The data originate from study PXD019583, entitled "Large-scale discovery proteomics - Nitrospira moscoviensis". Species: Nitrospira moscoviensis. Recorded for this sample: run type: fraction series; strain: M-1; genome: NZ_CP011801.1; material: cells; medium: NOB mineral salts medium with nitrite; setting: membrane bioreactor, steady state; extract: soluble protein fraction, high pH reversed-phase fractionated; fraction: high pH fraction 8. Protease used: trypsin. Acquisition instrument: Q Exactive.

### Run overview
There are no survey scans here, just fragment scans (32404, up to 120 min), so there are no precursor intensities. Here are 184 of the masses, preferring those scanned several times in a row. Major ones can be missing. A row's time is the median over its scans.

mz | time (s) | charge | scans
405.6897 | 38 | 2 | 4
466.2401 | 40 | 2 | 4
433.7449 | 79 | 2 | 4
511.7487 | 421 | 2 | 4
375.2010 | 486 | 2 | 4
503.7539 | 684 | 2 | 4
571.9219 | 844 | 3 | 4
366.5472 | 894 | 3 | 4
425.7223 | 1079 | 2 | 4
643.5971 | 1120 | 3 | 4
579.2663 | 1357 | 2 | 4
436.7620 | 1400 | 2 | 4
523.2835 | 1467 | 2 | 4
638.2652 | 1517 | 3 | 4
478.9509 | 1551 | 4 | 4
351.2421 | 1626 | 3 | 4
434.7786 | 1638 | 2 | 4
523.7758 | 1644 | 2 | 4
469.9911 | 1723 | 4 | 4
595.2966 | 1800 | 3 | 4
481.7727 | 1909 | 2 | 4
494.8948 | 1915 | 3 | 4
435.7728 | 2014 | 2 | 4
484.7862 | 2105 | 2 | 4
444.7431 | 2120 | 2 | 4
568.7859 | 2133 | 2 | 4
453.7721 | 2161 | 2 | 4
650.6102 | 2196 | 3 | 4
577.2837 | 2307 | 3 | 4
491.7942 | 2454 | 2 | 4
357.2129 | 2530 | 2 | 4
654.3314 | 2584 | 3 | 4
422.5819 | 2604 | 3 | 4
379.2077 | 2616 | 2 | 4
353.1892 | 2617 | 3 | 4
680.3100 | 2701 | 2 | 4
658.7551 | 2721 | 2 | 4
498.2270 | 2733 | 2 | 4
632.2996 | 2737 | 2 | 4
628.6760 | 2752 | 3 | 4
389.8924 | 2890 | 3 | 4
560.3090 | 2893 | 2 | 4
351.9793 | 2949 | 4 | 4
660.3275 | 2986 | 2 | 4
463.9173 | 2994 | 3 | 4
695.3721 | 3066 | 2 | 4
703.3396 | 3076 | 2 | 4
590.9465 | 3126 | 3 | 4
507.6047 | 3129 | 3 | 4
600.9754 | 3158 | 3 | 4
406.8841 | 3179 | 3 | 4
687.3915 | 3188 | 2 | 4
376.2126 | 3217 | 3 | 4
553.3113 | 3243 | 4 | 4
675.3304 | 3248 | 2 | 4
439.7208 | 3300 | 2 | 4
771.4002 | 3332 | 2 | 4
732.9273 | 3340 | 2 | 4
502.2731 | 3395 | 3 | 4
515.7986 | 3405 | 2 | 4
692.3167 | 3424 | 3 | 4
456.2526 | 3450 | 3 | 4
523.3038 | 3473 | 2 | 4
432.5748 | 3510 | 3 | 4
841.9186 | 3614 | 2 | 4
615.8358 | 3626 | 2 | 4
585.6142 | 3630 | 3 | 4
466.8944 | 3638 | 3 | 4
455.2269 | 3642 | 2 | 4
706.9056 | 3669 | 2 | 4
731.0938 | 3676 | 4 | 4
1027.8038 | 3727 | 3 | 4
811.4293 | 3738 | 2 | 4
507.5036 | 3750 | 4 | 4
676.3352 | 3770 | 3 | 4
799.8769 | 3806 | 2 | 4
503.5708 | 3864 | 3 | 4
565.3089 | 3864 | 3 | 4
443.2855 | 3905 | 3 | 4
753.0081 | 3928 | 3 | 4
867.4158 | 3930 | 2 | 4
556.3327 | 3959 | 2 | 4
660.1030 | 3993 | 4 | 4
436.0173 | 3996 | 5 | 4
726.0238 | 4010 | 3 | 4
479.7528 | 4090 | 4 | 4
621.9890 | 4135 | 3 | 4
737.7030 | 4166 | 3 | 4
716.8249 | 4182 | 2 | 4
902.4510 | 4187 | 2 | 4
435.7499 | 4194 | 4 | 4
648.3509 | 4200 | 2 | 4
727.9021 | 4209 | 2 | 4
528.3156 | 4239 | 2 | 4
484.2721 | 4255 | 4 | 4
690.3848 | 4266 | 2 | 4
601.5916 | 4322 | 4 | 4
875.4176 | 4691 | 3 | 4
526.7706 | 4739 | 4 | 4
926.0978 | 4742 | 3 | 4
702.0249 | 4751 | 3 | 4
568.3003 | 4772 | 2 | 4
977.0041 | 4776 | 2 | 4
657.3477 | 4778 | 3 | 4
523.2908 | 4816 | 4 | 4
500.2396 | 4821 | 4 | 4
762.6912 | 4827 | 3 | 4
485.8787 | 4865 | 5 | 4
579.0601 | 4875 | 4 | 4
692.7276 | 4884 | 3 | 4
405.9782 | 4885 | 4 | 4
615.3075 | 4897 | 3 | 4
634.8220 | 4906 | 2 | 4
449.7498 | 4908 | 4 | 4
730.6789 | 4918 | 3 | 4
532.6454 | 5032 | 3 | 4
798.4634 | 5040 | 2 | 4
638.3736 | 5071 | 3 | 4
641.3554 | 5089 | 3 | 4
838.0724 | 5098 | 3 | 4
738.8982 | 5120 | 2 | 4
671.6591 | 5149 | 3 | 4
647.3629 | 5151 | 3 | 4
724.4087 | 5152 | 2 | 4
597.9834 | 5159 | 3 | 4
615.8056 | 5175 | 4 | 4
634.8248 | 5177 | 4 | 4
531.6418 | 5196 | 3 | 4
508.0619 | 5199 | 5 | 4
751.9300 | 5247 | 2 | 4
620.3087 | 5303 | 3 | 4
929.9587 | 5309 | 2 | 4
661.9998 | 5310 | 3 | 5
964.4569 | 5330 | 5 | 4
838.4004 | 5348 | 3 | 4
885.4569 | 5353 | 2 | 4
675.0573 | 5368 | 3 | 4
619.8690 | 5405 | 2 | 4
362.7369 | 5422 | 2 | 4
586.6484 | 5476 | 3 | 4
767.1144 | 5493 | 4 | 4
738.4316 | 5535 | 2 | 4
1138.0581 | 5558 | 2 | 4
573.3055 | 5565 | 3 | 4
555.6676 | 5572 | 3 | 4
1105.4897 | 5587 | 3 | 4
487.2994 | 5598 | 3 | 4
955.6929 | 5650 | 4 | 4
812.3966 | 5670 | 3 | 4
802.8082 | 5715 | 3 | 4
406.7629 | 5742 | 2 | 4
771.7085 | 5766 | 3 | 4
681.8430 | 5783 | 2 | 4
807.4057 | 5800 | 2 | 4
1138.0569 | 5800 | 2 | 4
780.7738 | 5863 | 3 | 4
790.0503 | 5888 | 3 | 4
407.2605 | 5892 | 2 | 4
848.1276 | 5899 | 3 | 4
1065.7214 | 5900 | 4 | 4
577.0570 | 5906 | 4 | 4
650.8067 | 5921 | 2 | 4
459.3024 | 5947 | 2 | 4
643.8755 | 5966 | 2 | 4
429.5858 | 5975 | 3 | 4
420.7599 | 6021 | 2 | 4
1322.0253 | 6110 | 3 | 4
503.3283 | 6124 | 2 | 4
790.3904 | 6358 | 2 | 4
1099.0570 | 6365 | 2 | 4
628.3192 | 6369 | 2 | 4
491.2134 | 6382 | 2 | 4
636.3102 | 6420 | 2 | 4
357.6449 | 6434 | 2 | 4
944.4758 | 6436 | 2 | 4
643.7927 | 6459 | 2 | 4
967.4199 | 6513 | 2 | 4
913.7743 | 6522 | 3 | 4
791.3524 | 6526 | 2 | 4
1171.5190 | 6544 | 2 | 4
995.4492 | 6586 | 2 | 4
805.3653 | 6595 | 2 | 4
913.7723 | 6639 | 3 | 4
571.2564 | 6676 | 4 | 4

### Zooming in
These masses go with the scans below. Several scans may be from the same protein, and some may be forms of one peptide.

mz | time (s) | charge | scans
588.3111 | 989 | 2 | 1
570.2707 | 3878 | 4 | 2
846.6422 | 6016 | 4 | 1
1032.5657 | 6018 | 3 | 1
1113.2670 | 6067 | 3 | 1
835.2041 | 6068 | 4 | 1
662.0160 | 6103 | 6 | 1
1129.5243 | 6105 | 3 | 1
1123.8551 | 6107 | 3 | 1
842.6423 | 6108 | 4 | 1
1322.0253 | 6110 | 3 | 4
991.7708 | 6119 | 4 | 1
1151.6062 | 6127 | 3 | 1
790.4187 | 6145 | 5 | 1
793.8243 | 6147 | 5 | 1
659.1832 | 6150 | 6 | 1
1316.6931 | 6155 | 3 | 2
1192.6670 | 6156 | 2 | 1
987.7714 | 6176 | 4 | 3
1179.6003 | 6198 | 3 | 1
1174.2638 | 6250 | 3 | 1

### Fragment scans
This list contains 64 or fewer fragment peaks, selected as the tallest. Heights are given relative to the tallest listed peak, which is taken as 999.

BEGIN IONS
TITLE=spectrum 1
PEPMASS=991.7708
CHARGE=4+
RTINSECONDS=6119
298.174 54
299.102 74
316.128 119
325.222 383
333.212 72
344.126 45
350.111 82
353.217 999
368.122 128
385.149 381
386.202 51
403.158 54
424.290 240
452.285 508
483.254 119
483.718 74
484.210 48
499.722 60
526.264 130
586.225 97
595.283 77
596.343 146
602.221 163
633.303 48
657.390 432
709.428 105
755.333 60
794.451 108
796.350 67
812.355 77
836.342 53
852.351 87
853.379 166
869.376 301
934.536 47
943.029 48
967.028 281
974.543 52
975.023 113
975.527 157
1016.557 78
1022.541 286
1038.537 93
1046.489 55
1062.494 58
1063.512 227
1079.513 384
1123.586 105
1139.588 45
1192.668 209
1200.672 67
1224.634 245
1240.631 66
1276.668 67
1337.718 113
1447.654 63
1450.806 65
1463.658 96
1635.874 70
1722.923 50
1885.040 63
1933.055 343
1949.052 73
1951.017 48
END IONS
First choice: GPIPM[Oxidation]DGANPIWESVPGVVVPLSGQLITTPMHPNISVK
Confidence in the match: probable, 90%
Alternatives: none close
Peak assignments:
  298.174 internal PLS
  333.212 y3
  353.217 internal VPGV
  385.149 internal WES-H2O
  386.202 internal LSGQ
  403.158 internal WES
  452.285 internal PGVVV
  483.254 internal PLSGQ
  526.264 internal PIWE
  602.221 internal PM[Oxidation]DGAN
  657.390 y6
  755.333 b8
  794.451 y7
  852.351 b9-NH3
  869.376 b9
  967.028 y18²⁺
  1016.557 y19²⁺
  1022.541 y9
  1062.494 b11-NH3
  1079.513 b11
  1123.586 y10
  1192.668 y23²⁺
  1224.634 y11
  1337.718 y12
  1450.806 y13
  1463.658 b14-H2O
  1635.874 y15
  1722.923 y16
  1933.055 y18

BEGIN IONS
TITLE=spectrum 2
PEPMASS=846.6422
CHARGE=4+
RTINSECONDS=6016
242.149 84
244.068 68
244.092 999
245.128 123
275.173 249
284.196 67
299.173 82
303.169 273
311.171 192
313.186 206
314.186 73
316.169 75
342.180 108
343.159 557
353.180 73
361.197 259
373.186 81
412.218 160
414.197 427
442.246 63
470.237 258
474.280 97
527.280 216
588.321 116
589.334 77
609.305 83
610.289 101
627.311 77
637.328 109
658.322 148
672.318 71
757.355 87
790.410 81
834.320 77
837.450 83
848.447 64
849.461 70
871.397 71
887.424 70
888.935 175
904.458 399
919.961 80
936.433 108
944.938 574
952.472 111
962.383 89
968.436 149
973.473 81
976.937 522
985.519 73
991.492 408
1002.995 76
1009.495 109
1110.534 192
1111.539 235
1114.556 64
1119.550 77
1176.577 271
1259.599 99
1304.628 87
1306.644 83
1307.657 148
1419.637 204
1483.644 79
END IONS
First choice: DQVAIMFPVNTSGAPPFQC[Carbamidomethyl]M[Oxidation]GQSGGTTNIWR
Confidence in the match: secure, 99%
Alternatives: none close
Peak assignments:
  244.092 b2
  245.128 internal FP
  284.196 internal VAI
  311.171 internal PVN
  316.169 internal AIM
  342.180 internal PPF
  343.159 b3
  361.197 y2
  373.186 internal PFQ
  412.218 internal PVNT
  414.197 b4
  470.237 internal PPFQ
  474.280 y3
  527.280 b5
  588.321 y4
  658.322 b6
  790.410 y6
  904.458 y8
  944.938 y17-CH4SO²⁺
  973.473 y9-H2O
  976.937 y17²⁺
  991.492 y9
  1119.550 y10
  1176.577 y11
  1419.637 y13-CH4SO
  1483.644 y13

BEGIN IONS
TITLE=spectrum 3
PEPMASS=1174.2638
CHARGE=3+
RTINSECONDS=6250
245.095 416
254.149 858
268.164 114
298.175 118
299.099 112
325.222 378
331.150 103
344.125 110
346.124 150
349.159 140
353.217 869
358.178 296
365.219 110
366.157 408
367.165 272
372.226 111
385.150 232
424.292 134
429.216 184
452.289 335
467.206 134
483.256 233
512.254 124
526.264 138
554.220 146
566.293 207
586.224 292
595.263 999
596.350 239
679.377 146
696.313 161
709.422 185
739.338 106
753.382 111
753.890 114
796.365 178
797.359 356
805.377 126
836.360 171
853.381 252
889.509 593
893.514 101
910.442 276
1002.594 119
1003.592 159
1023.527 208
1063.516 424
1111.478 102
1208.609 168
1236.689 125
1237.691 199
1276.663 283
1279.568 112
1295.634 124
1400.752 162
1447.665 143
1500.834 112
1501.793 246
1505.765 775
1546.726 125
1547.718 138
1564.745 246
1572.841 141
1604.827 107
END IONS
First choice: GPIPMDGANPIWESVPGVVVPLSGQLITTPMHPN
Confidence in the match: probable, 90%
Alternatives: none close
Peak assignments:
  254.149 internal VPG
  268.164 b3
  298.175 internal PLS
  344.125 internal PMD
  349.159 y3-H2O
  353.217 internal VPGV
  365.219 b4
  366.157 internal PMH
  367.165 y3
  467.206 internal TPMH
  483.256 internal PLSGQ
  526.264 internal PIWE
  586.224 internal PMDGAN
  595.263 y5
  696.313 y6
  739.338 b8
  753.382 y14²⁺
  753.890 y14²⁺+i
  797.359 y7
  836.360 b9-NH3
  853.381 b9
  910.442 y8
  1023.527 y9
  1063.516 b11
  1208.609 y11
  1295.634 y12
  1447.665 b14-H2O
  1505.765 y14
  1546.726 b15-H2O
  1547.718 b15-NH3
  1564.745 b15
  1604.827 y15

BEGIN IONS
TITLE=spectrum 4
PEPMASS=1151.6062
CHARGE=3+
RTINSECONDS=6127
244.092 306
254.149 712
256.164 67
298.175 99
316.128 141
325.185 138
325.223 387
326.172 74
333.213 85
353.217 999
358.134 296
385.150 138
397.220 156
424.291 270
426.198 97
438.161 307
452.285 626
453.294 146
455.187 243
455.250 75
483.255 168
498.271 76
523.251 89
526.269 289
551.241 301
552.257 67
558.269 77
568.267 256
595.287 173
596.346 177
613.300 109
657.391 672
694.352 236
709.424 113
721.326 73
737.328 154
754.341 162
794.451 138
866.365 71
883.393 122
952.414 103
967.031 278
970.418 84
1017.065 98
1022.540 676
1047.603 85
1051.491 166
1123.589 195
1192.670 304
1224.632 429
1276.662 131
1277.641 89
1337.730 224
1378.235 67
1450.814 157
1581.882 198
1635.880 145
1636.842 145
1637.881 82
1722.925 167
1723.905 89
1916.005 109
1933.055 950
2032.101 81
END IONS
Relative to scan 1, the neutral mass is about 511.26 Da lighter. The peaks in common include scan 1's y11, y12, y13, y15, y16, y18, y18²⁺ and y23²⁺. Moved by the same mass: scan 1's b11 to 568.267 (b6 here).
First choice: DGANPIWESVPGVVVPLSGQLITTPMHPNISVK
Confidence in the match: secure, 99%
Alternatives: none close
Peak assignments:
  244.092 b3
  254.149 internal VPG
  256.164 internal GVV
  298.175 internal PLS
  316.128 internal WE
  325.185 internal NPI
  333.213 y3
  353.217 internal VPGV
  358.134 b4
  397.220 internal PIW
  438.161 b5-NH3
  452.285 internal PGVVV
  455.187 b5
  483.255 internal PLSGQ
  526.269 internal PIWE
  551.241 b6-NH3
  568.267 b6
  613.300 internal PIWES
  657.391 y6
  737.328 b7-NH3
  754.341 b7
  794.451 y7
  866.365 b8-NH3
  883.393 b8
  952.414 b9-H2O
  967.031 y18²⁺
  970.418 b9
  1022.540 y9
  1051.491 b10-H2O
  1123.589 y10
  1192.670 y23²⁺
  1224.632 y11
  1337.730 y12
  1450.814 y13
  1635.880 y15
  1722.925 y16
  1916.005 y18-NH3
  1933.055 y18
  2032.101 y19

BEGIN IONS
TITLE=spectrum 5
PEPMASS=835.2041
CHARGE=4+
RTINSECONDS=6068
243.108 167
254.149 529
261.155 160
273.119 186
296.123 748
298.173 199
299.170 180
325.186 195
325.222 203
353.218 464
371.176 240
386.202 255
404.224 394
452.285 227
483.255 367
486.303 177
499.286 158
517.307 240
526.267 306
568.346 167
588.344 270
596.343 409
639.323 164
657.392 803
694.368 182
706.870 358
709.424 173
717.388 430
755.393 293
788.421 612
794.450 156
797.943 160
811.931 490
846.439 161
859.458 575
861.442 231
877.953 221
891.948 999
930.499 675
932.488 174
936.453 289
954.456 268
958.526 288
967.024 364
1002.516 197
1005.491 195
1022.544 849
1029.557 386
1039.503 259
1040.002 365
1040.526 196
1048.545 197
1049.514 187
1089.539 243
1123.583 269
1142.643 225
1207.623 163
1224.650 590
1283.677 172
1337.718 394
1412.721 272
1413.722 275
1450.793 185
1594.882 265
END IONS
Compared with scan 4, this peptide measures about 115.01 Da lighter. Shared peaks include scan 4's y6, y7, y9, y10, y11, y12, y13 and y18²⁺. Shifted by that mass: that scan's b7 to 639.323 (b6 here).
First choice: GANPIWESVPGVVVPLSGQLITTPMHPNISVK
Confidence in the match: probable, 90%
Alternatives: none close
Peak assignments:
  243.108 b3
  254.149 internal VPG
  273.119 internal SGQ
  298.173 internal PLS
  299.170 internal GQL
  325.186 internal NPI
  353.218 internal VPGV
  386.202 internal LSGQ
  452.285 internal PGVVV
  483.255 internal PLSGQ
  526.267 internal PIWE
  596.343 internal PLSGQL
  639.323 b6
  657.392 y6
  717.388 y13-NH3²⁺
  794.450 y7
  936.453 b9-H2O
  954.456 b9
  958.526 y18-NH3²⁺
  967.024 y18²⁺
  1022.544 y9
  1123.583 y10
  1207.623 b12
  1224.650 y11
  1337.718 y12
  1450.793 y13

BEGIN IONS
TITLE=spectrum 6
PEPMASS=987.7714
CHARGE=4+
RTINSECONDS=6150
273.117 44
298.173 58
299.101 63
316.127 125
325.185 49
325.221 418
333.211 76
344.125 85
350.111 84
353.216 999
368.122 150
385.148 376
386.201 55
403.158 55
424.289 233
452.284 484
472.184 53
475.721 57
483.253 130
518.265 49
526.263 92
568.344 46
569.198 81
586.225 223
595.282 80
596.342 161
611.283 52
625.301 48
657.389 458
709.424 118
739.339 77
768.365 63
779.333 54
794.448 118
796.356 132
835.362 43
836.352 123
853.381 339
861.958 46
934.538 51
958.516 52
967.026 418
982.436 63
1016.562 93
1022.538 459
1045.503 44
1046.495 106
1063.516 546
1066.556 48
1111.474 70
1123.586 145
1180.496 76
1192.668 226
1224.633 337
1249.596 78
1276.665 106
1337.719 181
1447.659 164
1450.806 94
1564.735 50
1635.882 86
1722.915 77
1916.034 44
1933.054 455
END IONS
Against scan 1, the neutral mass is about 16.00 Da lighter. The peaks in common include scan 1's y12, y13, y15, y16, y18, y18²⁺, y19²⁺ and y23²⁺. Shifted by that mass: that scan's b8 to 739.339, b9 to 853.381, b11 to 1063.516.
First choice: GPIPMDGANPIWESVPGVVVPLSGQLITTPMHPNISVK
Confidence in the match: probable, 90%
Alternatives: none close
Peak assignments:
  273.117 internal SGQ
  298.173 internal PLS
  316.127 internal WE
  325.185 internal NPI
  333.211 y3
  344.125 internal PMD
  353.216 internal VPGV
  385.148 internal WES-H2O
  386.201 internal LSGQ
  403.158 internal WES
  452.284 internal PGVVV
  472.184 internal PMDGA
  483.253 internal PLSGQ
  526.263 internal PIWE
  586.225 internal PMDGAN
  611.283 b6
  657.389 y6
  739.339 b8
  794.448 y7
  836.352 b9-NH3
  853.381 b9
  861.958 y16²⁺
  958.516 y18-NH3²⁺
  967.026 y18²⁺
  1016.562 y19²⁺
  1022.538 y9
  1045.503 b11-H2O
  1046.495 b11-NH3
  1063.516 b11
  1123.586 y10
  1192.668 y23²⁺
  1224.633 y11
  1249.596 b12
  1337.719 y12
  1447.659 b14-H2O
  1450.806 y13
  1564.735 b15
  1635.882 y15
  1722.915 y16
  1916.034 y18-NH3
  1933.054 y18

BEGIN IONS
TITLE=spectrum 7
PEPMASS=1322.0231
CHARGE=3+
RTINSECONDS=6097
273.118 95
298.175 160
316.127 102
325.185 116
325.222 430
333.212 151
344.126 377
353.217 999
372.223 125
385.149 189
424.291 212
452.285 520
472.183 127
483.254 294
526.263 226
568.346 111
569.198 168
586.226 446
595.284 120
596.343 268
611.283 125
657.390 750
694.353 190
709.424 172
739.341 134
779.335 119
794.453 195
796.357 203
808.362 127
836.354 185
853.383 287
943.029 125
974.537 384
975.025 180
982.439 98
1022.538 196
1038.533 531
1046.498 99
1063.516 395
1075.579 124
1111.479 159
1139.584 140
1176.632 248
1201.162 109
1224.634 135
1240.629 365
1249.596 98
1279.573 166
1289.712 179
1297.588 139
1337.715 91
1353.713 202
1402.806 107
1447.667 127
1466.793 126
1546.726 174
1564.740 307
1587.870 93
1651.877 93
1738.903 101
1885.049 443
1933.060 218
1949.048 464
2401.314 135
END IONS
Same neutral mass as scan 1, in a different charge state and at about the same time. A modification may sit on another residue here, which would move the fragments between the two sites. Shared peaks include that scan's y3, y6 and y7.
First choice: GPIPMDGANPIWESVPGVVVPLSGQLITTPM[Oxidation]HPNISVK
Confidence in the match: probable, 90%
Alternatives: none close
Peak assignments:
  273.118 internal SGQ
  298.175 internal PLS
  325.185 internal NPI
  333.212 y3
  344.126 internal PMD
  353.217 internal VPGV
  452.285 internal PGVVV
  472.183 internal PMDGA
  483.254 internal PLSGQ
  526.263 internal PIWE
  586.226 internal PMDGAN
  611.283 b6
  657.390 y6
  739.341 b8
  794.453 y7
  836.354 b9-NH3
  853.383 b9
  943.029 y18-CH4SO²⁺
  974.537 y9-CH4SO
  975.025 y18²⁺
  1038.533 y9
  1046.498 b11-NH3
  1063.516 b11
  1075.579 y10-CH4SO
  1139.584 y10
  1176.632 y11-CH4SO
  1240.629 y11
  1249.596 b12
  1289.712 y12-CH4SO
  1353.713 y12
  1402.806 y13-CH4SO
  1447.667 b14-H2O
  1466.793 y13
  1546.726 b15-H2O
  1564.740 b15
  1587.870 y15-CH4SO
  1651.877 y15
  1738.903 y16
  1885.049 y18-CH4SO
  1949.048 y18

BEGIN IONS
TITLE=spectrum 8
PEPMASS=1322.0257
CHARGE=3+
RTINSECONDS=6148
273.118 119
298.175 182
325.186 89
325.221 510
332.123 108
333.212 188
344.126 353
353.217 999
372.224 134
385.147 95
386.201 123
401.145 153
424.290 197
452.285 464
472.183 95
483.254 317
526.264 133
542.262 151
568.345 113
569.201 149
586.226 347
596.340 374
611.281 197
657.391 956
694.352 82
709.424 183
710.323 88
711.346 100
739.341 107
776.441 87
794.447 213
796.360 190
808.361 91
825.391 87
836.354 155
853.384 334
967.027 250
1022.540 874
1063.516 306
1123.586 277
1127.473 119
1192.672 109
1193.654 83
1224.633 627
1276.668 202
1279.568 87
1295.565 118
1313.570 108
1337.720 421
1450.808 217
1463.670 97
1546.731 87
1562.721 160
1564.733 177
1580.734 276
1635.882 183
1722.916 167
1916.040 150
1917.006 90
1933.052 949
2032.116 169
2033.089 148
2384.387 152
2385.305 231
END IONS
The same neutral mass as scan 1, in a different charge state and at about the same time. A modification may sit on another residue here, which would move the fragments between the two sites. Recurring here: that scan's y11, y12, y13, y15, y16, y18, y18²⁺ and y23²⁺.
First choice: GPIPMDGANPIW[Oxidation]ESVPGVVVPLSGQLITTPMHPNISVK
Confidence in the match: probable, 85%
Alternatives: none close
Peak assignments:
  273.118 internal SGQ
  298.175 internal PLS
  325.186 internal NPI
  332.123 internal W[Oxidation]E
  333.212 y3
  344.126 internal PMD
  353.217 internal VPGV
  386.201 internal LSGQ
  401.145 internal PMDG
  452.285 internal PGVVV
  472.183 internal PMDGA
  483.254 internal PLSGQ
  542.262 internal PIW[Oxidation]E
  586.226 internal PMDGAN
  596.340 internal PLSGQL
  611.281 b6
  657.391 y6
  711.346 a8
  739.341 b8
  776.441 y7-H2O
  794.447 y7
  825.391 a9
  836.354 b9-NH3
  853.384 b9
  967.027 y18²⁺
  1022.540 y9
  1063.516 b11
  1123.586 y10
  1192.672 y23²⁺
  1224.633 y11
  1337.720 y12
  1450.808 y13
  1562.721 b15-H2O
  1580.734 b15
  1635.882 y15
  1722.916 y16
  1933.052 y18
  2032.116 y19

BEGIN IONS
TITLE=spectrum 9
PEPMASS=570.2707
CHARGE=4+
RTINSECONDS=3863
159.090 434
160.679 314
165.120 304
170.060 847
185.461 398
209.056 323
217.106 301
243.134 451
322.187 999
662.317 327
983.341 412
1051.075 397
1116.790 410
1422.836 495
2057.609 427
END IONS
First choice: LEWNDQTKNDTTIGPQDFR
Confidence in the match: uncertain, 60%
Alternatives: none close
Peak assignments:
  159.090 imm(W)
  243.134 b2
  322.187 y2
  662.317 y5

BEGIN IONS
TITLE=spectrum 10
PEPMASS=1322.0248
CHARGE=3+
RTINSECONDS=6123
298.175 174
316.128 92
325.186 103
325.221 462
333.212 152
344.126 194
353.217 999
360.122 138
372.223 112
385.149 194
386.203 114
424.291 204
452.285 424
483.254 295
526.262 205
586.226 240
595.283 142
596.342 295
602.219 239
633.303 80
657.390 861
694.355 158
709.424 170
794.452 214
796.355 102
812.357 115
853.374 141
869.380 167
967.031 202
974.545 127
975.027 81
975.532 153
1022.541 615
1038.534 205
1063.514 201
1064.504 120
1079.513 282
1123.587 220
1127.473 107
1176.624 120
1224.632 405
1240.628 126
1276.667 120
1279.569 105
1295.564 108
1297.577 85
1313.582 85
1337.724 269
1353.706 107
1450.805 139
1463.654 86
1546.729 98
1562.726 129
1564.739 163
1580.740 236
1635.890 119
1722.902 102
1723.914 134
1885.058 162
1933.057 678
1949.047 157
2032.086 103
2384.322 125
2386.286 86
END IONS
Same neutral mass as scan 1, at another charge and at about the same time. The peaks in common include that scan's y10, y11, y12, y13, y15, y16, y18 and y18²⁺.
First choice: GPIPM[Oxidation]DGANPIWESVPGVVVPLSGQLITTPMHPNISVK
Confidence in the match: probable, 90%
Alternatives: none close
Peak assignments:
  298.175 internal PLS
  325.186 internal NPI
  333.212 y3
  353.217 internal VPGV
  360.122 internal PM[Oxidation]D
  386.203 internal LSGQ
  452.285 internal PGVVV
  483.254 internal PLSGQ
  526.262 internal PIWE
  596.342 internal PLSGQL
  602.219 internal PM[Oxidation]DGAN
  657.390 y6
  794.452 y7
  869.380 b9
  967.031 y18²⁺
  1022.541 y9
  1079.513 b11
  1123.587 y10
  1224.632 y11
  1337.724 y12
  1450.805 y13
  1463.654 b14-H2O
  1562.726 b15-H2O
  1580.740 b15
  1635.890 y15
  1722.902 y16
  1723.914 y16+i
  1933.057 y18
  2032.086 y19
  2384.322 y23

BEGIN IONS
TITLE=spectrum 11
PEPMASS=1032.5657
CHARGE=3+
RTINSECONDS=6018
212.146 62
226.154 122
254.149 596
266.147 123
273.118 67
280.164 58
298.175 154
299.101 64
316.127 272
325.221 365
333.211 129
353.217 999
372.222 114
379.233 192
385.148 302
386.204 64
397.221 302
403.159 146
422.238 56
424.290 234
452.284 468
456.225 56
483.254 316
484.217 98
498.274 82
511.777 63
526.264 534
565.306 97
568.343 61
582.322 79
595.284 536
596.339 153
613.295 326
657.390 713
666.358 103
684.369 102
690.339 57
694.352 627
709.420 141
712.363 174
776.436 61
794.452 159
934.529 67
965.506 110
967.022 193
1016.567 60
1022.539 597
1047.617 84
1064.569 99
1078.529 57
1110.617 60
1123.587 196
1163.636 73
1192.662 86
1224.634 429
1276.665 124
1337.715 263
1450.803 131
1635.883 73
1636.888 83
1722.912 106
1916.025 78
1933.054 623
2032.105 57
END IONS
Relative to scan 5, the neutral mass is about 242.11 Da lighter. Shared peaks include scan 5's y6, y7, y9, y10, y11, y12, y13 and y18²⁺. Shifted by that mass: scan 5's b6 to 397.221 (b3 here), b12 to 965.506 (b9 here).
First choice: PIWESVPGVVVPLSGQLITTPMHPNISVK
Confidence in the match: secure, 99%
Alternatives: none close
Peak assignments:
  254.149 internal VPG
  273.118 internal SGQ
  280.164 internal PLS-H2O
  298.175 internal PLS
  316.127 internal WE
  333.211 y3
  353.217 internal VPGV
  385.148 internal WES-H2O
  386.204 internal LSGQ
  397.221 b3
  403.159 internal WES
  452.284 internal PGVVV
  483.254 internal PLSGQ
  511.777 y9²⁺
  526.264 b4
  595.284 b5-H2O
  596.339 internal PLSGQL
  613.295 b5
  657.390 y6
  684.369 a6
  690.339 internal PMHPNI
  694.352 b6-H2O
  712.363 b6
  776.436 y7-H2O
  794.452 y7
  965.506 b9
  967.022 y18²⁺
  1016.567 y19²⁺
  1022.539 y9
  1064.569 b10
  1123.587 y10
  1163.636 b11
  1192.662 y23²⁺
  1224.634 y11
  1337.715 y12
  1450.803 y13
  1635.883 y15
  1636.888 y15+i
  1722.912 y16
  1916.025 y18-NH3
  1933.054 y18
  2032.105 y19

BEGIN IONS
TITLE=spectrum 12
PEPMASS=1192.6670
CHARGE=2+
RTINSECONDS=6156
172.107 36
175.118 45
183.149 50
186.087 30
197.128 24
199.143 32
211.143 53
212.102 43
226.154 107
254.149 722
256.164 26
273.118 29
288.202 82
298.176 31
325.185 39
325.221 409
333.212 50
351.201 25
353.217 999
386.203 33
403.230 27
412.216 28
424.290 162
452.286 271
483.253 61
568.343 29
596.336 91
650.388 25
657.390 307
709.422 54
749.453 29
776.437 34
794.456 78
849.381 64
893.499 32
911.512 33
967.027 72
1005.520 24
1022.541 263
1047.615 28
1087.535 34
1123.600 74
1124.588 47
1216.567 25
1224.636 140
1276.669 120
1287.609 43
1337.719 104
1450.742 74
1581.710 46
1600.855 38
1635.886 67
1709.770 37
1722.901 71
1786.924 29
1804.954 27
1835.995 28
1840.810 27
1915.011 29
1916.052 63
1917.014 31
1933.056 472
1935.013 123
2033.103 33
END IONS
Against scan 11, the neutral mass is about 711.36 Da lighter. Recurring here: that scan's y7, y9, y11, y12, y15, y16, y18 and y18²⁺. Moved by the same mass: that scan's b9 to 254.149 (b3 here), b10 to 353.217 (b4 here), b11 to 452.286 (b5 here).
First choice: PGVVVPLSGQLITTPMHPNISVK
Confidence in the match: secure, 99%
Alternatives: none close
Peak assignments:
  183.149 internal PL-CO
  186.087 internal GQ
  197.128 internal VP
  199.143 internal VV
  211.143 internal PL
  212.102 internal PN
  226.154 a3
  254.149 b3
  256.164 internal GVV
  273.118 internal SGQ
  298.176 internal PLS
  325.185 internal PNI
  325.221 a4
  333.212 y3
  353.217 b4
  386.203 internal LSGQ
  412.216 internal PNIS
  424.290 a5
  452.286 b5
  483.253 internal PLSGQ
  596.336 internal PLSGQL
  657.390 y6
  749.453 b8
  776.437 y7-H2O
  794.456 y7
  967.027 y18²⁺
  1005.520 y9-NH3
  1022.541 y9
  1047.615 b11
  1224.636 y11
  1337.719 y12
  1635.886 y15
  1722.901 y16
  1835.995 y17
  1933.056 y18

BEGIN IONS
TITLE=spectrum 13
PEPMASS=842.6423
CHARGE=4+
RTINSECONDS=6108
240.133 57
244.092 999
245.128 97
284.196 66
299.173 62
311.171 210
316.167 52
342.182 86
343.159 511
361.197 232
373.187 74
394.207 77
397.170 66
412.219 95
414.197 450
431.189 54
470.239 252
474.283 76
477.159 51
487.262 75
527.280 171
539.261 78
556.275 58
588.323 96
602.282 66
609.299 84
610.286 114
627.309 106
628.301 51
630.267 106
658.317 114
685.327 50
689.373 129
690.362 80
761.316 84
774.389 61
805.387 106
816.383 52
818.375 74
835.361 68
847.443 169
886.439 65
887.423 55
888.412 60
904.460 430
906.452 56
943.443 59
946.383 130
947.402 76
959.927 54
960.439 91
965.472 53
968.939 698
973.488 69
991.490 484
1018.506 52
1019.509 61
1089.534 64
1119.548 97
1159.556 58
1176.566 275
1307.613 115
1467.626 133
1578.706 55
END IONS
Relative to scan 2, the neutral mass is about 16.00 Da lighter. The peaks in common include scan 2's b6, y2, y3, y4, y8, y9, y10 and y11. Moved by the same mass, divided by the ion's charge: scan 2's y13 to 1467.626, y17²⁺ to 968.939.
First choice: DQVAIMFPVNTSGAPPFQC[Carbamidomethyl]MGQSGGTTNIWR
Confidence in the match: secure, 99%
Alternatives: none close
Peak assignments:
  244.092 b2
  245.128 internal IM
  284.196 internal VAI
  299.173 internal QVA
  311.171 internal PVN
  316.167 internal AIM
  342.182 internal PPF
  343.159 b3
  361.197 y2
  373.187 internal PFQ
  397.170 b4-NH3
  412.219 internal PVNT
  414.197 b4
  470.239 internal PPFQ
  474.283 y3
  477.159 internal QC[Carbamidomethyl]MG
  527.280 b5
  588.323 y4
  630.267 internal PPFQC[Carbamidomethyl]
  658.317 b6
  689.373 y5
  805.387 b7
  847.443 y7
  904.460 y8
  959.927 y17-H2O²⁺
  968.939 y17²⁺
  973.488 y9-H2O
  991.490 y9
  1119.548 y10
  1159.556 y11-NH3
  1176.566 y11
  1307.613 y12
  1467.626 y13

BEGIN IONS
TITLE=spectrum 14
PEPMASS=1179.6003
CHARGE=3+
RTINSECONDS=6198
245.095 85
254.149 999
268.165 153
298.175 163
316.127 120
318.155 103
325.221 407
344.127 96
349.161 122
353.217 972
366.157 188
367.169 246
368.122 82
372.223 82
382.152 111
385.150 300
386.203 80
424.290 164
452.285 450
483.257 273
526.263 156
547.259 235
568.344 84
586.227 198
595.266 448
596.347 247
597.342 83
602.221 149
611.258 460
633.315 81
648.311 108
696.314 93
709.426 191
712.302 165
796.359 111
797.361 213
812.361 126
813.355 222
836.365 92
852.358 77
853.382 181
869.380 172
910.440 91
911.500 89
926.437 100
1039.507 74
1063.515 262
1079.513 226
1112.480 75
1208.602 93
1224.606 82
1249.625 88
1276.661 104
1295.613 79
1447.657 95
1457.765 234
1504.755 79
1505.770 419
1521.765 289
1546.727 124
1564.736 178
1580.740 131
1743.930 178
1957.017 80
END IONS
Compared with scan 3, the neutral mass is about 16.01 Da heavier. Recurring here: scan 3's b3, b9, b11, b15 and y3. Shifted by that mass: that scan's y5 to 611.258, y7 to 813.355, y8 to 926.437, y11 to 1224.606, y14 to 1521.765.
First choice: GPIPMDGANPIWESVPGVVVPLSGQLITTPM[Oxidation]HPN
Confidence in the match: probable, 90%
Alternatives: none close
Peak assignments:
  254.149 internal VPG
  268.165 b3
  298.175 internal PLS
  344.127 internal PMD
  349.161 y3-H2O
  353.217 internal VPGV
  367.169 y3
  382.152 internal PM[Oxidation]H
  386.203 internal LSGQ
  452.285 internal PGVVV
  483.257 internal PLSGQ
  526.263 internal PIWE
  547.259 y5-CH4SO
  586.227 internal PMDGAN
  611.258 y5
  648.311 y6-CH4SO
  712.302 y6
  813.355 y7
  836.365 b9-NH3
  853.382 b9
  926.437 y8
  1039.507 y9
  1063.515 b11
  1224.606 y11
  1249.625 b12
  1447.657 b14-H2O
  1457.765 y14-CH4SO
  1504.755 y14-NH3
  1521.765 y14
  1546.727 b15-H2O
  1564.736 b15

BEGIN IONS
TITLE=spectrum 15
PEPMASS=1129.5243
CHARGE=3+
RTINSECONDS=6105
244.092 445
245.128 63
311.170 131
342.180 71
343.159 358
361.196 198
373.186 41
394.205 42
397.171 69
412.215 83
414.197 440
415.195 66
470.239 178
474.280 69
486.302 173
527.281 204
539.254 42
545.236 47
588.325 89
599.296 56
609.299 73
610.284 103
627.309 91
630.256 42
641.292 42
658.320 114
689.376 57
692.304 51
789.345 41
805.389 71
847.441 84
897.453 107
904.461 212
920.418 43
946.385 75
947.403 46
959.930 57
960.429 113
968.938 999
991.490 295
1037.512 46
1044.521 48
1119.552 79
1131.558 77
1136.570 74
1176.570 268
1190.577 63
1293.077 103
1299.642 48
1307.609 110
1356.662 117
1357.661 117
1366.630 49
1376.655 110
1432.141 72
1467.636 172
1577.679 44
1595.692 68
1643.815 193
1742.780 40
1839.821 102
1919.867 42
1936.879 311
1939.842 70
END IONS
First choice: DQVAIMFP[Oxidation]VNTSGAPPFQC[Carbamidomethyl]MGQSGGTTNIWR picked at isotope +3
Confidence in the match: probable, 95%
Alternatives: DQVAIM[Oxidation]FPVNTSGAPPFQC[Carbamidomethyl]MGQSGGTTNIWR picked at isotope +3 (outside chance, 5%)
Peak assignments for the leading candidate:
  244.092 b2
  245.128 internal PF
  342.180 internal PPF
  343.159 b3
  361.196 y2
  373.186 internal PFQ
  397.171 b4-NH3
  414.197 b4
  470.239 internal PPFQ
  474.280 y3
  527.281 b5
  588.325 y4
  641.292 b6-NH3
  658.320 b6
  689.376 y5
  789.345 y14-H2O²⁺
  805.389 b7
  847.441 y7
  904.461 y8
  920.418 y16²⁺
  959.930 y17-H2O²⁺
  960.429 y17-NH3²⁺
  968.938 y17²⁺
  991.490 y9
  1119.552 y10
  1131.558 b10
  1176.570 y11
  1307.609 y12
  1376.655 b13
  1467.636 y13
  1577.679 y14-H2O
  1595.692 y14
  1742.780 y15
  1839.821 y16
  1919.867 y17-NH3
  1936.879 y17

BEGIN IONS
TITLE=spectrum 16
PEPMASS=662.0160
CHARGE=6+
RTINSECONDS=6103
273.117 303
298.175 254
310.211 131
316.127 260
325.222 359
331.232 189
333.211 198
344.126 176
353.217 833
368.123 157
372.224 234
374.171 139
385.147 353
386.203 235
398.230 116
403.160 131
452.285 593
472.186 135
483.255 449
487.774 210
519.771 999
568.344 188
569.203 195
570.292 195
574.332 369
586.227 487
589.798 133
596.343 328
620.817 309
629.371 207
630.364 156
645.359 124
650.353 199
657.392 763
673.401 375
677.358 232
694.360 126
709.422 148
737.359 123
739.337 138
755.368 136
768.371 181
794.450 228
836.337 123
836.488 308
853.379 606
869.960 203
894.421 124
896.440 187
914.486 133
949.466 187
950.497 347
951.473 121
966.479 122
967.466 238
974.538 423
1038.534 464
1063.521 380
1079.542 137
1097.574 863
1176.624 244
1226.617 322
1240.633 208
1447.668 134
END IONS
First choice: GPIPMDGANPIWESVPGVVVPLSGQLITTPM[Oxidation]HPNISVK picked at isotope +3
Confidence in the match: probable, 90%
Alternatives: none close
Peak assignments:
  273.117 internal SGQ
  298.175 internal PLS
  310.211 internal VPL
  333.211 y3
  344.126 internal PMD
  353.217 internal VPGV
  385.147 internal WES-H2O
  386.203 internal LSGQ
  403.160 internal WES
  452.285 internal PGVVV
  472.186 internal PMDGA
  483.255 internal PLSGQ
  487.774 y9-CH4SO²⁺
  519.771 y9²⁺
  570.292 y10²⁺
  586.227 internal PMDGAN
  620.817 y11²⁺
  645.359 y12-CH4SO²⁺
  650.353 y18³⁺
  657.392 y6
  677.358 y12²⁺
  739.337 b8
  794.450 y7
  853.379 b9
  869.960 y16²⁺
  974.538 y9-CH4SO
  1038.534 y9
  1063.521 b11
  1176.624 y11-CH4SO
  1240.633 y11
  1447.668 b14-H2O

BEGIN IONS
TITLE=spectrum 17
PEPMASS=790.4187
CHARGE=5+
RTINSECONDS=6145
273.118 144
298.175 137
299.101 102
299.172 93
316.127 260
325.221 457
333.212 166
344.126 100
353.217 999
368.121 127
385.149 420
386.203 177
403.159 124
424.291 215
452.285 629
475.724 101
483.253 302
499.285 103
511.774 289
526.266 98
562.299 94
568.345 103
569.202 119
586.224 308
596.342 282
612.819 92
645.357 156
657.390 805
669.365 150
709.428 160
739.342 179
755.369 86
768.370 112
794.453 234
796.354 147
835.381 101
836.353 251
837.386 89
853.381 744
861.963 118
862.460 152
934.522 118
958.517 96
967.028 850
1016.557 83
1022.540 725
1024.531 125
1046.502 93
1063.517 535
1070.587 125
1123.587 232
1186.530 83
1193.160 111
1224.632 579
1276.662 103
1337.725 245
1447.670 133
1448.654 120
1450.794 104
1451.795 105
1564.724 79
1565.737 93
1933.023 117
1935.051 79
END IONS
The same neutral mass as scan 6, at another charge and at about the same time. Shared peaks include that scan's y10, y11, y12, y13, y16²⁺, y18, y18²⁺ and y19²⁺.
First choice: GPIPMDGANPIWESVPGVVVPLSGQLITTPMHPNISVK
Confidence in the match: probable, 90%
Alternatives: none close
Peak assignments:
  273.118 internal SGQ
  298.175 internal PLS
  299.172 internal GQL
  316.127 internal WE
  333.212 y3
  344.126 internal PMD
  353.217 internal VPGV
  385.149 internal WES-H2O
  386.203 internal LSGQ
  403.159 internal WES
  452.285 internal PGVVV
  483.253 internal PLSGQ
  511.774 y9²⁺
  526.266 internal PIWE
  562.299 y10²⁺
  586.224 internal PMDGAN
  596.342 internal PLSGQL
  612.819 y11²⁺
  657.390 y6
  669.365 y12²⁺
  739.342 b8
  794.453 y7
  835.381 b9-H2O
  836.353 b9-NH3
  853.381 b9
  861.963 y16²⁺
  862.460 y16²⁺+i
  958.517 y18-NH3²⁺
  967.028 y18²⁺
  1016.557 y19²⁺
  1022.540 y9
  1046.502 b11-NH3
  1063.517 b11
  1070.587 y30³⁺
  1123.587 y10
  1224.632 y11
  1337.725 y12
  1447.670 b14-H2O
  1448.654 b14-NH3
  1450.794 y13
  1451.795 y13+i
  1564.724 b15
  1565.737 b15+i
  1933.023 y18

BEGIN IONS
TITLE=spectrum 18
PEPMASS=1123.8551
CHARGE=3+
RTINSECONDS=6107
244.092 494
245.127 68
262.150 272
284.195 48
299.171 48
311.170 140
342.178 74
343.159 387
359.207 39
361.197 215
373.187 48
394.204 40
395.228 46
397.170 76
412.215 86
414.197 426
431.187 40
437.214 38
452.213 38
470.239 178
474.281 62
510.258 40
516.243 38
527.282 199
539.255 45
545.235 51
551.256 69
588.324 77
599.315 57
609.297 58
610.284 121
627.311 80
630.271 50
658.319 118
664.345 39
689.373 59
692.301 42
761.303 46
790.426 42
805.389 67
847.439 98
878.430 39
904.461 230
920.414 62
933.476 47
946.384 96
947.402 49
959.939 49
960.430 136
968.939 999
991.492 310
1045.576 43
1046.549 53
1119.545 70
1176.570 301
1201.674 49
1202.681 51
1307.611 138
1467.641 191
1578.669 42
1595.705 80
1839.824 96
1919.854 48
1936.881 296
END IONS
First choice: DQVAIMFPVNTSGAPPFQC[Carbamidomethyl]MGQSGGTTNIWR picked at isotope +2
Confidence in the match: favoured, 70%
Alternatives: DQVAIMFPVN[Deamidated]TSGAPPFQC[Carbamidomethyl]MGQSGGTTNIWR picked at isotope +1 (outside chance, 30%)
Peak assignments for the leading candidate:
  244.092 b2
  245.127 internal FP
  284.195 internal VAI
  299.171 internal QVA
  311.170 internal PVN
  342.178 internal PPF
  343.159 b3
  361.197 y2
  373.187 internal PFQ
  397.170 b4-NH3
  412.215 internal PVNT
  414.197 b4
  470.239 internal PPFQ
  474.281 y3
  510.258 b5-NH3
  527.282 b5
  588.324 y4
  630.271 internal PPFQC[Carbamidomethyl]
  658.319 b6
  689.373 y5
  761.303 internal PPFQC[Carbamidomethyl]M
  805.389 b7
  847.439 y7
  904.461 y8
  920.414 y16²⁺
  959.939 y17-H2O²⁺
  960.430 y17-NH3²⁺
  968.939 y17²⁺
  991.492 y9
  1119.545 y10
  1176.570 y11
  1307.611 y12
  1467.641 y13
  1578.669 y14-NH3
  1595.705 y14
  1839.824 y16
  1919.854 y17-NH3
  1936.881 y17

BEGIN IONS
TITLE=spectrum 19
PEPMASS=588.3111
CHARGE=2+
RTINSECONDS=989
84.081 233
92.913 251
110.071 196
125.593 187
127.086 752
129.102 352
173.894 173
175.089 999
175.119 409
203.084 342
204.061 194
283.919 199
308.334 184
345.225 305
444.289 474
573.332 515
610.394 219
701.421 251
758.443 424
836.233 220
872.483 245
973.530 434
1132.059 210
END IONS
First choice: AMTNGKEVGLR
Confidence in the match: secure, 99%
Alternatives: none close
Peak assignments:
  84.081 imm(K-NH3)
  175.089 a2
  175.119 y1
  203.084 b2
  345.225 y3
  444.289 y4
  573.332 y5
  701.421 y6
  758.443 y7
  872.483 y8
  973.530 y9

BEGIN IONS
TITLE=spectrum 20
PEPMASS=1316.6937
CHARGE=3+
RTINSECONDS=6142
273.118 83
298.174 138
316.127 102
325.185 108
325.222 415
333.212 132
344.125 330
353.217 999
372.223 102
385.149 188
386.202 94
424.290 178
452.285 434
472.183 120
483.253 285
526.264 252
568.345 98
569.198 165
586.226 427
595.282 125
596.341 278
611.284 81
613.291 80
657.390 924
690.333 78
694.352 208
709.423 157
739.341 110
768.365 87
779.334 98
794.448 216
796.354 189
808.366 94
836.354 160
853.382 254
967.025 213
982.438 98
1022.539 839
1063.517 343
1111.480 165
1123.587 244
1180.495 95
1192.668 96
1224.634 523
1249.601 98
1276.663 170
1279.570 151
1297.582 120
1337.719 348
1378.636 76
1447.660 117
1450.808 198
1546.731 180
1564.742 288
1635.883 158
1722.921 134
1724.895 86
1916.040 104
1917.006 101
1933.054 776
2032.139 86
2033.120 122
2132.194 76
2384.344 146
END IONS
Same neutral mass as scan 17, at another charge and at about the same time. Shared peaks include that scan's y7, y9, y10, y11, y12, y13, y18 and y18²⁺.
First choice: GPIPMDGANPIWESVPGVVVPLSGQLITTPMHPNISVK
Confidence in the match: secure, 99%
Alternatives: none close
Peak assignments:
  273.118 internal SGQ
  298.174 internal PLS
  316.127 internal WE
  325.185 internal NPI
  333.212 y3
  344.125 internal PMD
  353.217 internal VPGV
  386.202 internal LSGQ
  452.285 internal PGVVV
  472.183 internal PMDGA
  483.253 internal PLSGQ
  526.264 internal PIWE
  586.226 internal PMDGAN
  596.341 internal PLSGQL
  611.284 b6
  613.291 internal PIWES
  657.390 y6
  690.333 internal PMHPNI
  739.341 b8
  794.448 y7
  836.354 b9-NH3
  853.382 b9
  967.025 y18²⁺
  1022.539 y9
  1063.517 b11
  1123.587 y10
  1192.668 y23²⁺
  1224.634 y11
  1249.601 b12
  1337.719 y12
  1378.636 b13
  1447.660 b14-H2O
  1450.808 y13
  1546.731 b15-H2O
  1564.742 b15
  1635.883 y15
  1722.921 y16
  1916.040 y18-NH3
  1933.054 y18
  2032.139 y19
  2384.344 y23

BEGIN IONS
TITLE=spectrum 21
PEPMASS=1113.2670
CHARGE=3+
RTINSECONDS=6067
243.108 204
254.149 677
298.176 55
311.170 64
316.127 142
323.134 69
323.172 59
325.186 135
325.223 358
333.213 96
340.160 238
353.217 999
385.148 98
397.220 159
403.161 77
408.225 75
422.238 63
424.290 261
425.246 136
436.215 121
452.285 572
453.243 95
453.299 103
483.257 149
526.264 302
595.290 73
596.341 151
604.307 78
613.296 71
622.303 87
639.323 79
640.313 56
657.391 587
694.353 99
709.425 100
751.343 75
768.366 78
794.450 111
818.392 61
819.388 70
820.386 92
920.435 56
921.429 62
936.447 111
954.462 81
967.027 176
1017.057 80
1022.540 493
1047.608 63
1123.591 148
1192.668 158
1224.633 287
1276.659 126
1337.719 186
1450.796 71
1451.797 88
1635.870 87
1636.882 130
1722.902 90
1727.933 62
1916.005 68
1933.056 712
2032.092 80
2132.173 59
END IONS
Same neutral mass as scan 5, at another charge and at about the same time. The peaks in common include that scan's y6, y7, y9, y10, y11, y12, y13 and y18²⁺.
First choice: GANPIWESVPGVVVPLSGQLITTPMHPNISVK
Confidence in the match: secure, 99%
Alternatives: none close
Peak assignments:
  243.108 b3
  254.149 internal VPG
  298.176 internal PLS
  316.127 internal WE
  323.134 b4-NH3
  325.186 internal NPI
  333.213 y3
  340.160 b4
  353.217 internal VPGV
  385.148 internal WES-H2O
  397.220 internal PIW
  403.161 internal WES
  425.246 a5
  436.215 b5-NH3
  452.285 internal PGVVV
  453.243 b5
  483.257 internal PLSGQ
  526.264 internal PIWE
  596.341 internal PLSGQL
  604.307 y11-NH3²⁺
  613.296 internal PIWES
  622.303 b6-NH3
  639.323 b6
  657.391 y6
  751.343 b7-NH3
  768.366 b7
  794.450 y7
  936.447 b9-H2O
  954.462 b9
  967.027 y18²⁺
  1022.540 y9
  1123.591 y10
  1192.668 y23²⁺
  1224.633 y11
  1337.719 y12
  1450.796 y13
  1451.797 y13+i
  1635.870 y15
  1636.882 y15+i
  1722.902 y16
  1916.005 y18-NH3
  1933.056 y18

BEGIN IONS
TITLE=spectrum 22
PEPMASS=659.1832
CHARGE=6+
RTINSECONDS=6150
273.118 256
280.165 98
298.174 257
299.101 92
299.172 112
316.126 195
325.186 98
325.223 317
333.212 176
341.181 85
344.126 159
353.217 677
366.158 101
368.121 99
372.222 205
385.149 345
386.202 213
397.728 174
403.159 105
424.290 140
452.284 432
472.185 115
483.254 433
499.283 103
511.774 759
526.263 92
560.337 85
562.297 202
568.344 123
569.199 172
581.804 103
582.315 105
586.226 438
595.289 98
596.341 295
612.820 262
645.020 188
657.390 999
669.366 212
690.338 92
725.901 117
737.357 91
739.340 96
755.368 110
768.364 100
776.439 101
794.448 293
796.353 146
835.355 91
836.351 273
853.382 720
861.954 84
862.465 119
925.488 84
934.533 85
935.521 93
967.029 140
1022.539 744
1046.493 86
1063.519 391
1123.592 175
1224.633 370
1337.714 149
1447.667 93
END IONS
First choice: GPIPMDGANPIWESVPGVVVPLSGQLITTPMHPNISVK picked at isotope +2
Confidence in the match: probable, 90%
Alternatives: none close
Peak assignments:
  273.118 internal SGQ
  280.165 internal PLS-H2O
  298.174 internal PLS
  299.172 internal GQL
  316.126 internal WE
  325.186 internal NPI
  333.212 y3
  341.181 internal SVPG
  344.126 internal PMD
  353.217 internal VPGV
  366.158 internal PMH
  385.149 internal WES-H2O
  386.202 internal LSGQ
  397.728 y7²⁺
  403.159 internal WES
  452.284 internal PGVVV
  472.185 internal PMDGA
  483.254 internal PLSGQ
  511.774 y9²⁺
  526.263 internal PIWE
  560.337 y5
  562.297 y10²⁺
  586.226 internal PMDGAN
  612.820 y11²⁺
  645.020 y18³⁺
  657.390 y6
  669.366 y12²⁺
  690.338 internal PMHPNI
  725.901 y13²⁺
  739.340 b8
  776.439 y7-H2O
  794.448 y7
  836.351 b9-NH3
  853.382 b9
  861.954 y16²⁺
  925.488 y8
  967.029 y18²⁺
  1022.539 y9
  1046.493 b11-NH3
  1063.519 b11
  1123.592 y10
  1224.633 y11
  1337.714 y12
  1447.667 b14-H2O

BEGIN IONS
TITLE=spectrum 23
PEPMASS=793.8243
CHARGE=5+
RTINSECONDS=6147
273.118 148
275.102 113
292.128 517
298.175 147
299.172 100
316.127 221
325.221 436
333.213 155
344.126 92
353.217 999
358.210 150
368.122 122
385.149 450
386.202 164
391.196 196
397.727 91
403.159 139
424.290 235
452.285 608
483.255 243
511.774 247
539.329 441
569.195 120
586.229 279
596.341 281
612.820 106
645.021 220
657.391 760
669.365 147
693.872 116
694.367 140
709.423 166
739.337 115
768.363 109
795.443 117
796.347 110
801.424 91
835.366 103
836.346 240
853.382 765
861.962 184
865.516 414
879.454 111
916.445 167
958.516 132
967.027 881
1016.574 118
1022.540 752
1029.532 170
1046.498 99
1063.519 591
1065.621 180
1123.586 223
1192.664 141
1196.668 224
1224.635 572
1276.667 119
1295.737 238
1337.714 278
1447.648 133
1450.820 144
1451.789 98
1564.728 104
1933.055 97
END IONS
First choice: GPIPMDGANPIW[Oxidation]ESVPGVVVPLSGQLITTPMHPNISVK picked at isotope +1
Confidence in the match: favoured, 75%
Alternatives: GPIPMDGANPIWESVP[Oxidation]GVVVPLSGQLITTPMHPNISVK picked at isotope +1 (outside chance, 15%)
Peak assignments for the leading candidate:
  273.118 internal SGQ
  298.175 internal PLS
  299.172 internal GQL
  333.213 y3
  344.126 internal PMD
  353.217 internal VPGV
  386.202 internal LSGQ
  397.727 y7²⁺
  452.285 internal PGVVV
  483.255 internal PLSGQ
  511.774 y9²⁺
  586.229 internal PMDGAN
  596.341 internal PLSGQL
  612.820 y11²⁺
  645.021 y18³⁺
  657.391 y6
  669.365 y12²⁺
  739.337 b8
  795.443 y23³⁺
  835.366 b9-H2O
  836.346 b9-NH3
  853.382 b9
  861.962 y16²⁺
  958.516 y18-NH3²⁺
  967.027 y18²⁺
  1022.540 y9
  1046.498 b11-NH3
  1063.519 b11
  1123.586 y10
  1192.664 y23²⁺
  1224.635 y11
  1337.714 y12
  1933.055 y18

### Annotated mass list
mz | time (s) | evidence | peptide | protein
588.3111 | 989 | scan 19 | AMTNGKEVGLR | Putative Nitrite oxidoreductase, membrane subunit (A0A0K2GGE5)
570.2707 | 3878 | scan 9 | LEWNDQTKNDTTIGPQDFR (uncertain) | Putative Nitrite oxidoreductase, membrane subunit (A0A0K2GGE5), if the peptide is right
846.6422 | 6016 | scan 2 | DQVAIMFPVNTSGAPPFQC[Carbamidomethyl]M[Oxidation]GQSGGTTNIWR | Putative Nitrite oxidoreductase, membrane subunit (A0A0K2GGE5)
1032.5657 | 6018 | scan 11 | PIWESVPGVVVPLSGQLITTPMHPNISVK | Putative Nitrite oxidoreductase, membrane subunit (A0A0K2GGE5)
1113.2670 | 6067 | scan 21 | GANPIWESVPGVVVPLSGQLITTPMHPNISVK | Putative Nitrite oxidoreductase, membrane subunit (A0A0K2GGE5)
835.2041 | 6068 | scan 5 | GANPIWESVPGVVVPLSGQLITTPMHPNISVK | Putative Nitrite oxidoreductase, membrane subunit (A0A0K2GGE5)
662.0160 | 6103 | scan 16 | GPIPMDGANPIWESVPGVVVPLSGQLITTPM[Oxidation]HPNISVK picked at isotope +3 | Putative Nitrite oxidoreductase, membrane subunit (A0A0K2GGE5)
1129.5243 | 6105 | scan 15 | DQVAIMFP[Oxidation]VNTSGAPPFQC[Carbamidomethyl]MGQSGGTTNIWR picked at isotope +3 (site uncertain) | Putative Nitrite oxidoreductase, membrane subunit (A0A0K2GGE5)
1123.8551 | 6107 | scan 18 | DQVAIMFPVNTSGAPPFQC[Carbamidomethyl]MGQSGGTTNIWR picked at isotope +2 (uncertain) | Putative Nitrite oxidoreductase, membrane subunit (A0A0K2GGE5)
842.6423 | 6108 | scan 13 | DQVAIMFPVNTSGAPPFQC[Carbamidomethyl]MGQSGGTTNIWR | Putative Nitrite oxidoreductase, membrane subunit (A0A0K2GGE5)
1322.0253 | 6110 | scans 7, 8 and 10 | GPIPMDGANPIWESVPGVVVPLSGQLITTPM[Oxidation]HPNISVK | Putative Nitrite oxidoreductase, membrane subunit (A0A0K2GGE5)
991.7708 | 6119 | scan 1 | GPIPM[Oxidation]DGANPIWESVPGVVVPLSGQLITTPMHPNISVK | Putative Nitrite oxidoreductase, membrane subunit (A0A0K2GGE5)
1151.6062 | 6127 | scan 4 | DGANPIWESVPGVVVPLSGQLITTPMHPNISVK | Putative Nitrite oxidoreductase, membrane subunit (A0A0K2GGE5)
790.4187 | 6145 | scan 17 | GPIPMDGANPIWESVPGVVVPLSGQLITTPMHPNISVK | Putative Nitrite oxidoreductase, membrane subunit (A0A0K2GGE5)
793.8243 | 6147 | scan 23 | GPIPMDGANPIW[Oxidation]ESVPGVVVPLSGQLITTPMHPNISVK picked at isotope +1 (site uncertain) | Putative Nitrite oxidoreductase, membrane subunit (A0A0K2GGE5)
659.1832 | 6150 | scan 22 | GPIPMDGANPIWESVPGVVVPLSGQLITTPMHPNISVK picked at isotope +2 | Putative Nitrite oxidoreductase, membrane subunit (A0A0K2GGE5)
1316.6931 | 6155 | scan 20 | GPIPMDGANPIWESVPGVVVPLSGQLITTPMHPNISVK | Putative Nitrite oxidoreductase, membrane subunit (A0A0K2GGE5)
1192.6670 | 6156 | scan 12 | PGVVVPLSGQLITTPMHPNISVK | Putative Nitrite oxidoreductase, membrane subunit (A0A0K2GGE5)
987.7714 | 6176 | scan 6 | GPIPMDGANPIWESVPGVVVPLSGQLITTPMHPNISVK | Putative Nitrite oxidoreductase, membrane subunit (A0A0K2GGE5)
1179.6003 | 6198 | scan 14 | GPIPMDGANPIWESVPGVVVPLSGQLITTPM[Oxidation]HPN | Putative Nitrite oxidoreductase, membrane subunit (A0A0K2GGE5)
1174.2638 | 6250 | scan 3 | GPIPMDGANPIWESVPGVVVPLSGQLITTPMHPN | Putative Nitrite oxidoreductase, membrane subunit (A0A0K2GGE5)

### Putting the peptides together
- Scans 1, 2, 3, 4, 5, 6, 7, 8, 10, 11, 12, 13, 14, 15, 16, 17, 18, 19, 20, 21, 22 and 23: 8 peptides of Putative Nitrite oxidoreductase, membrane subunit (NITMOv2_3624, A0A0K2GGE5). These scans cover residues 48-85, 91-101 and 121-151 of its 316 residues. Scan 9 may belong here too.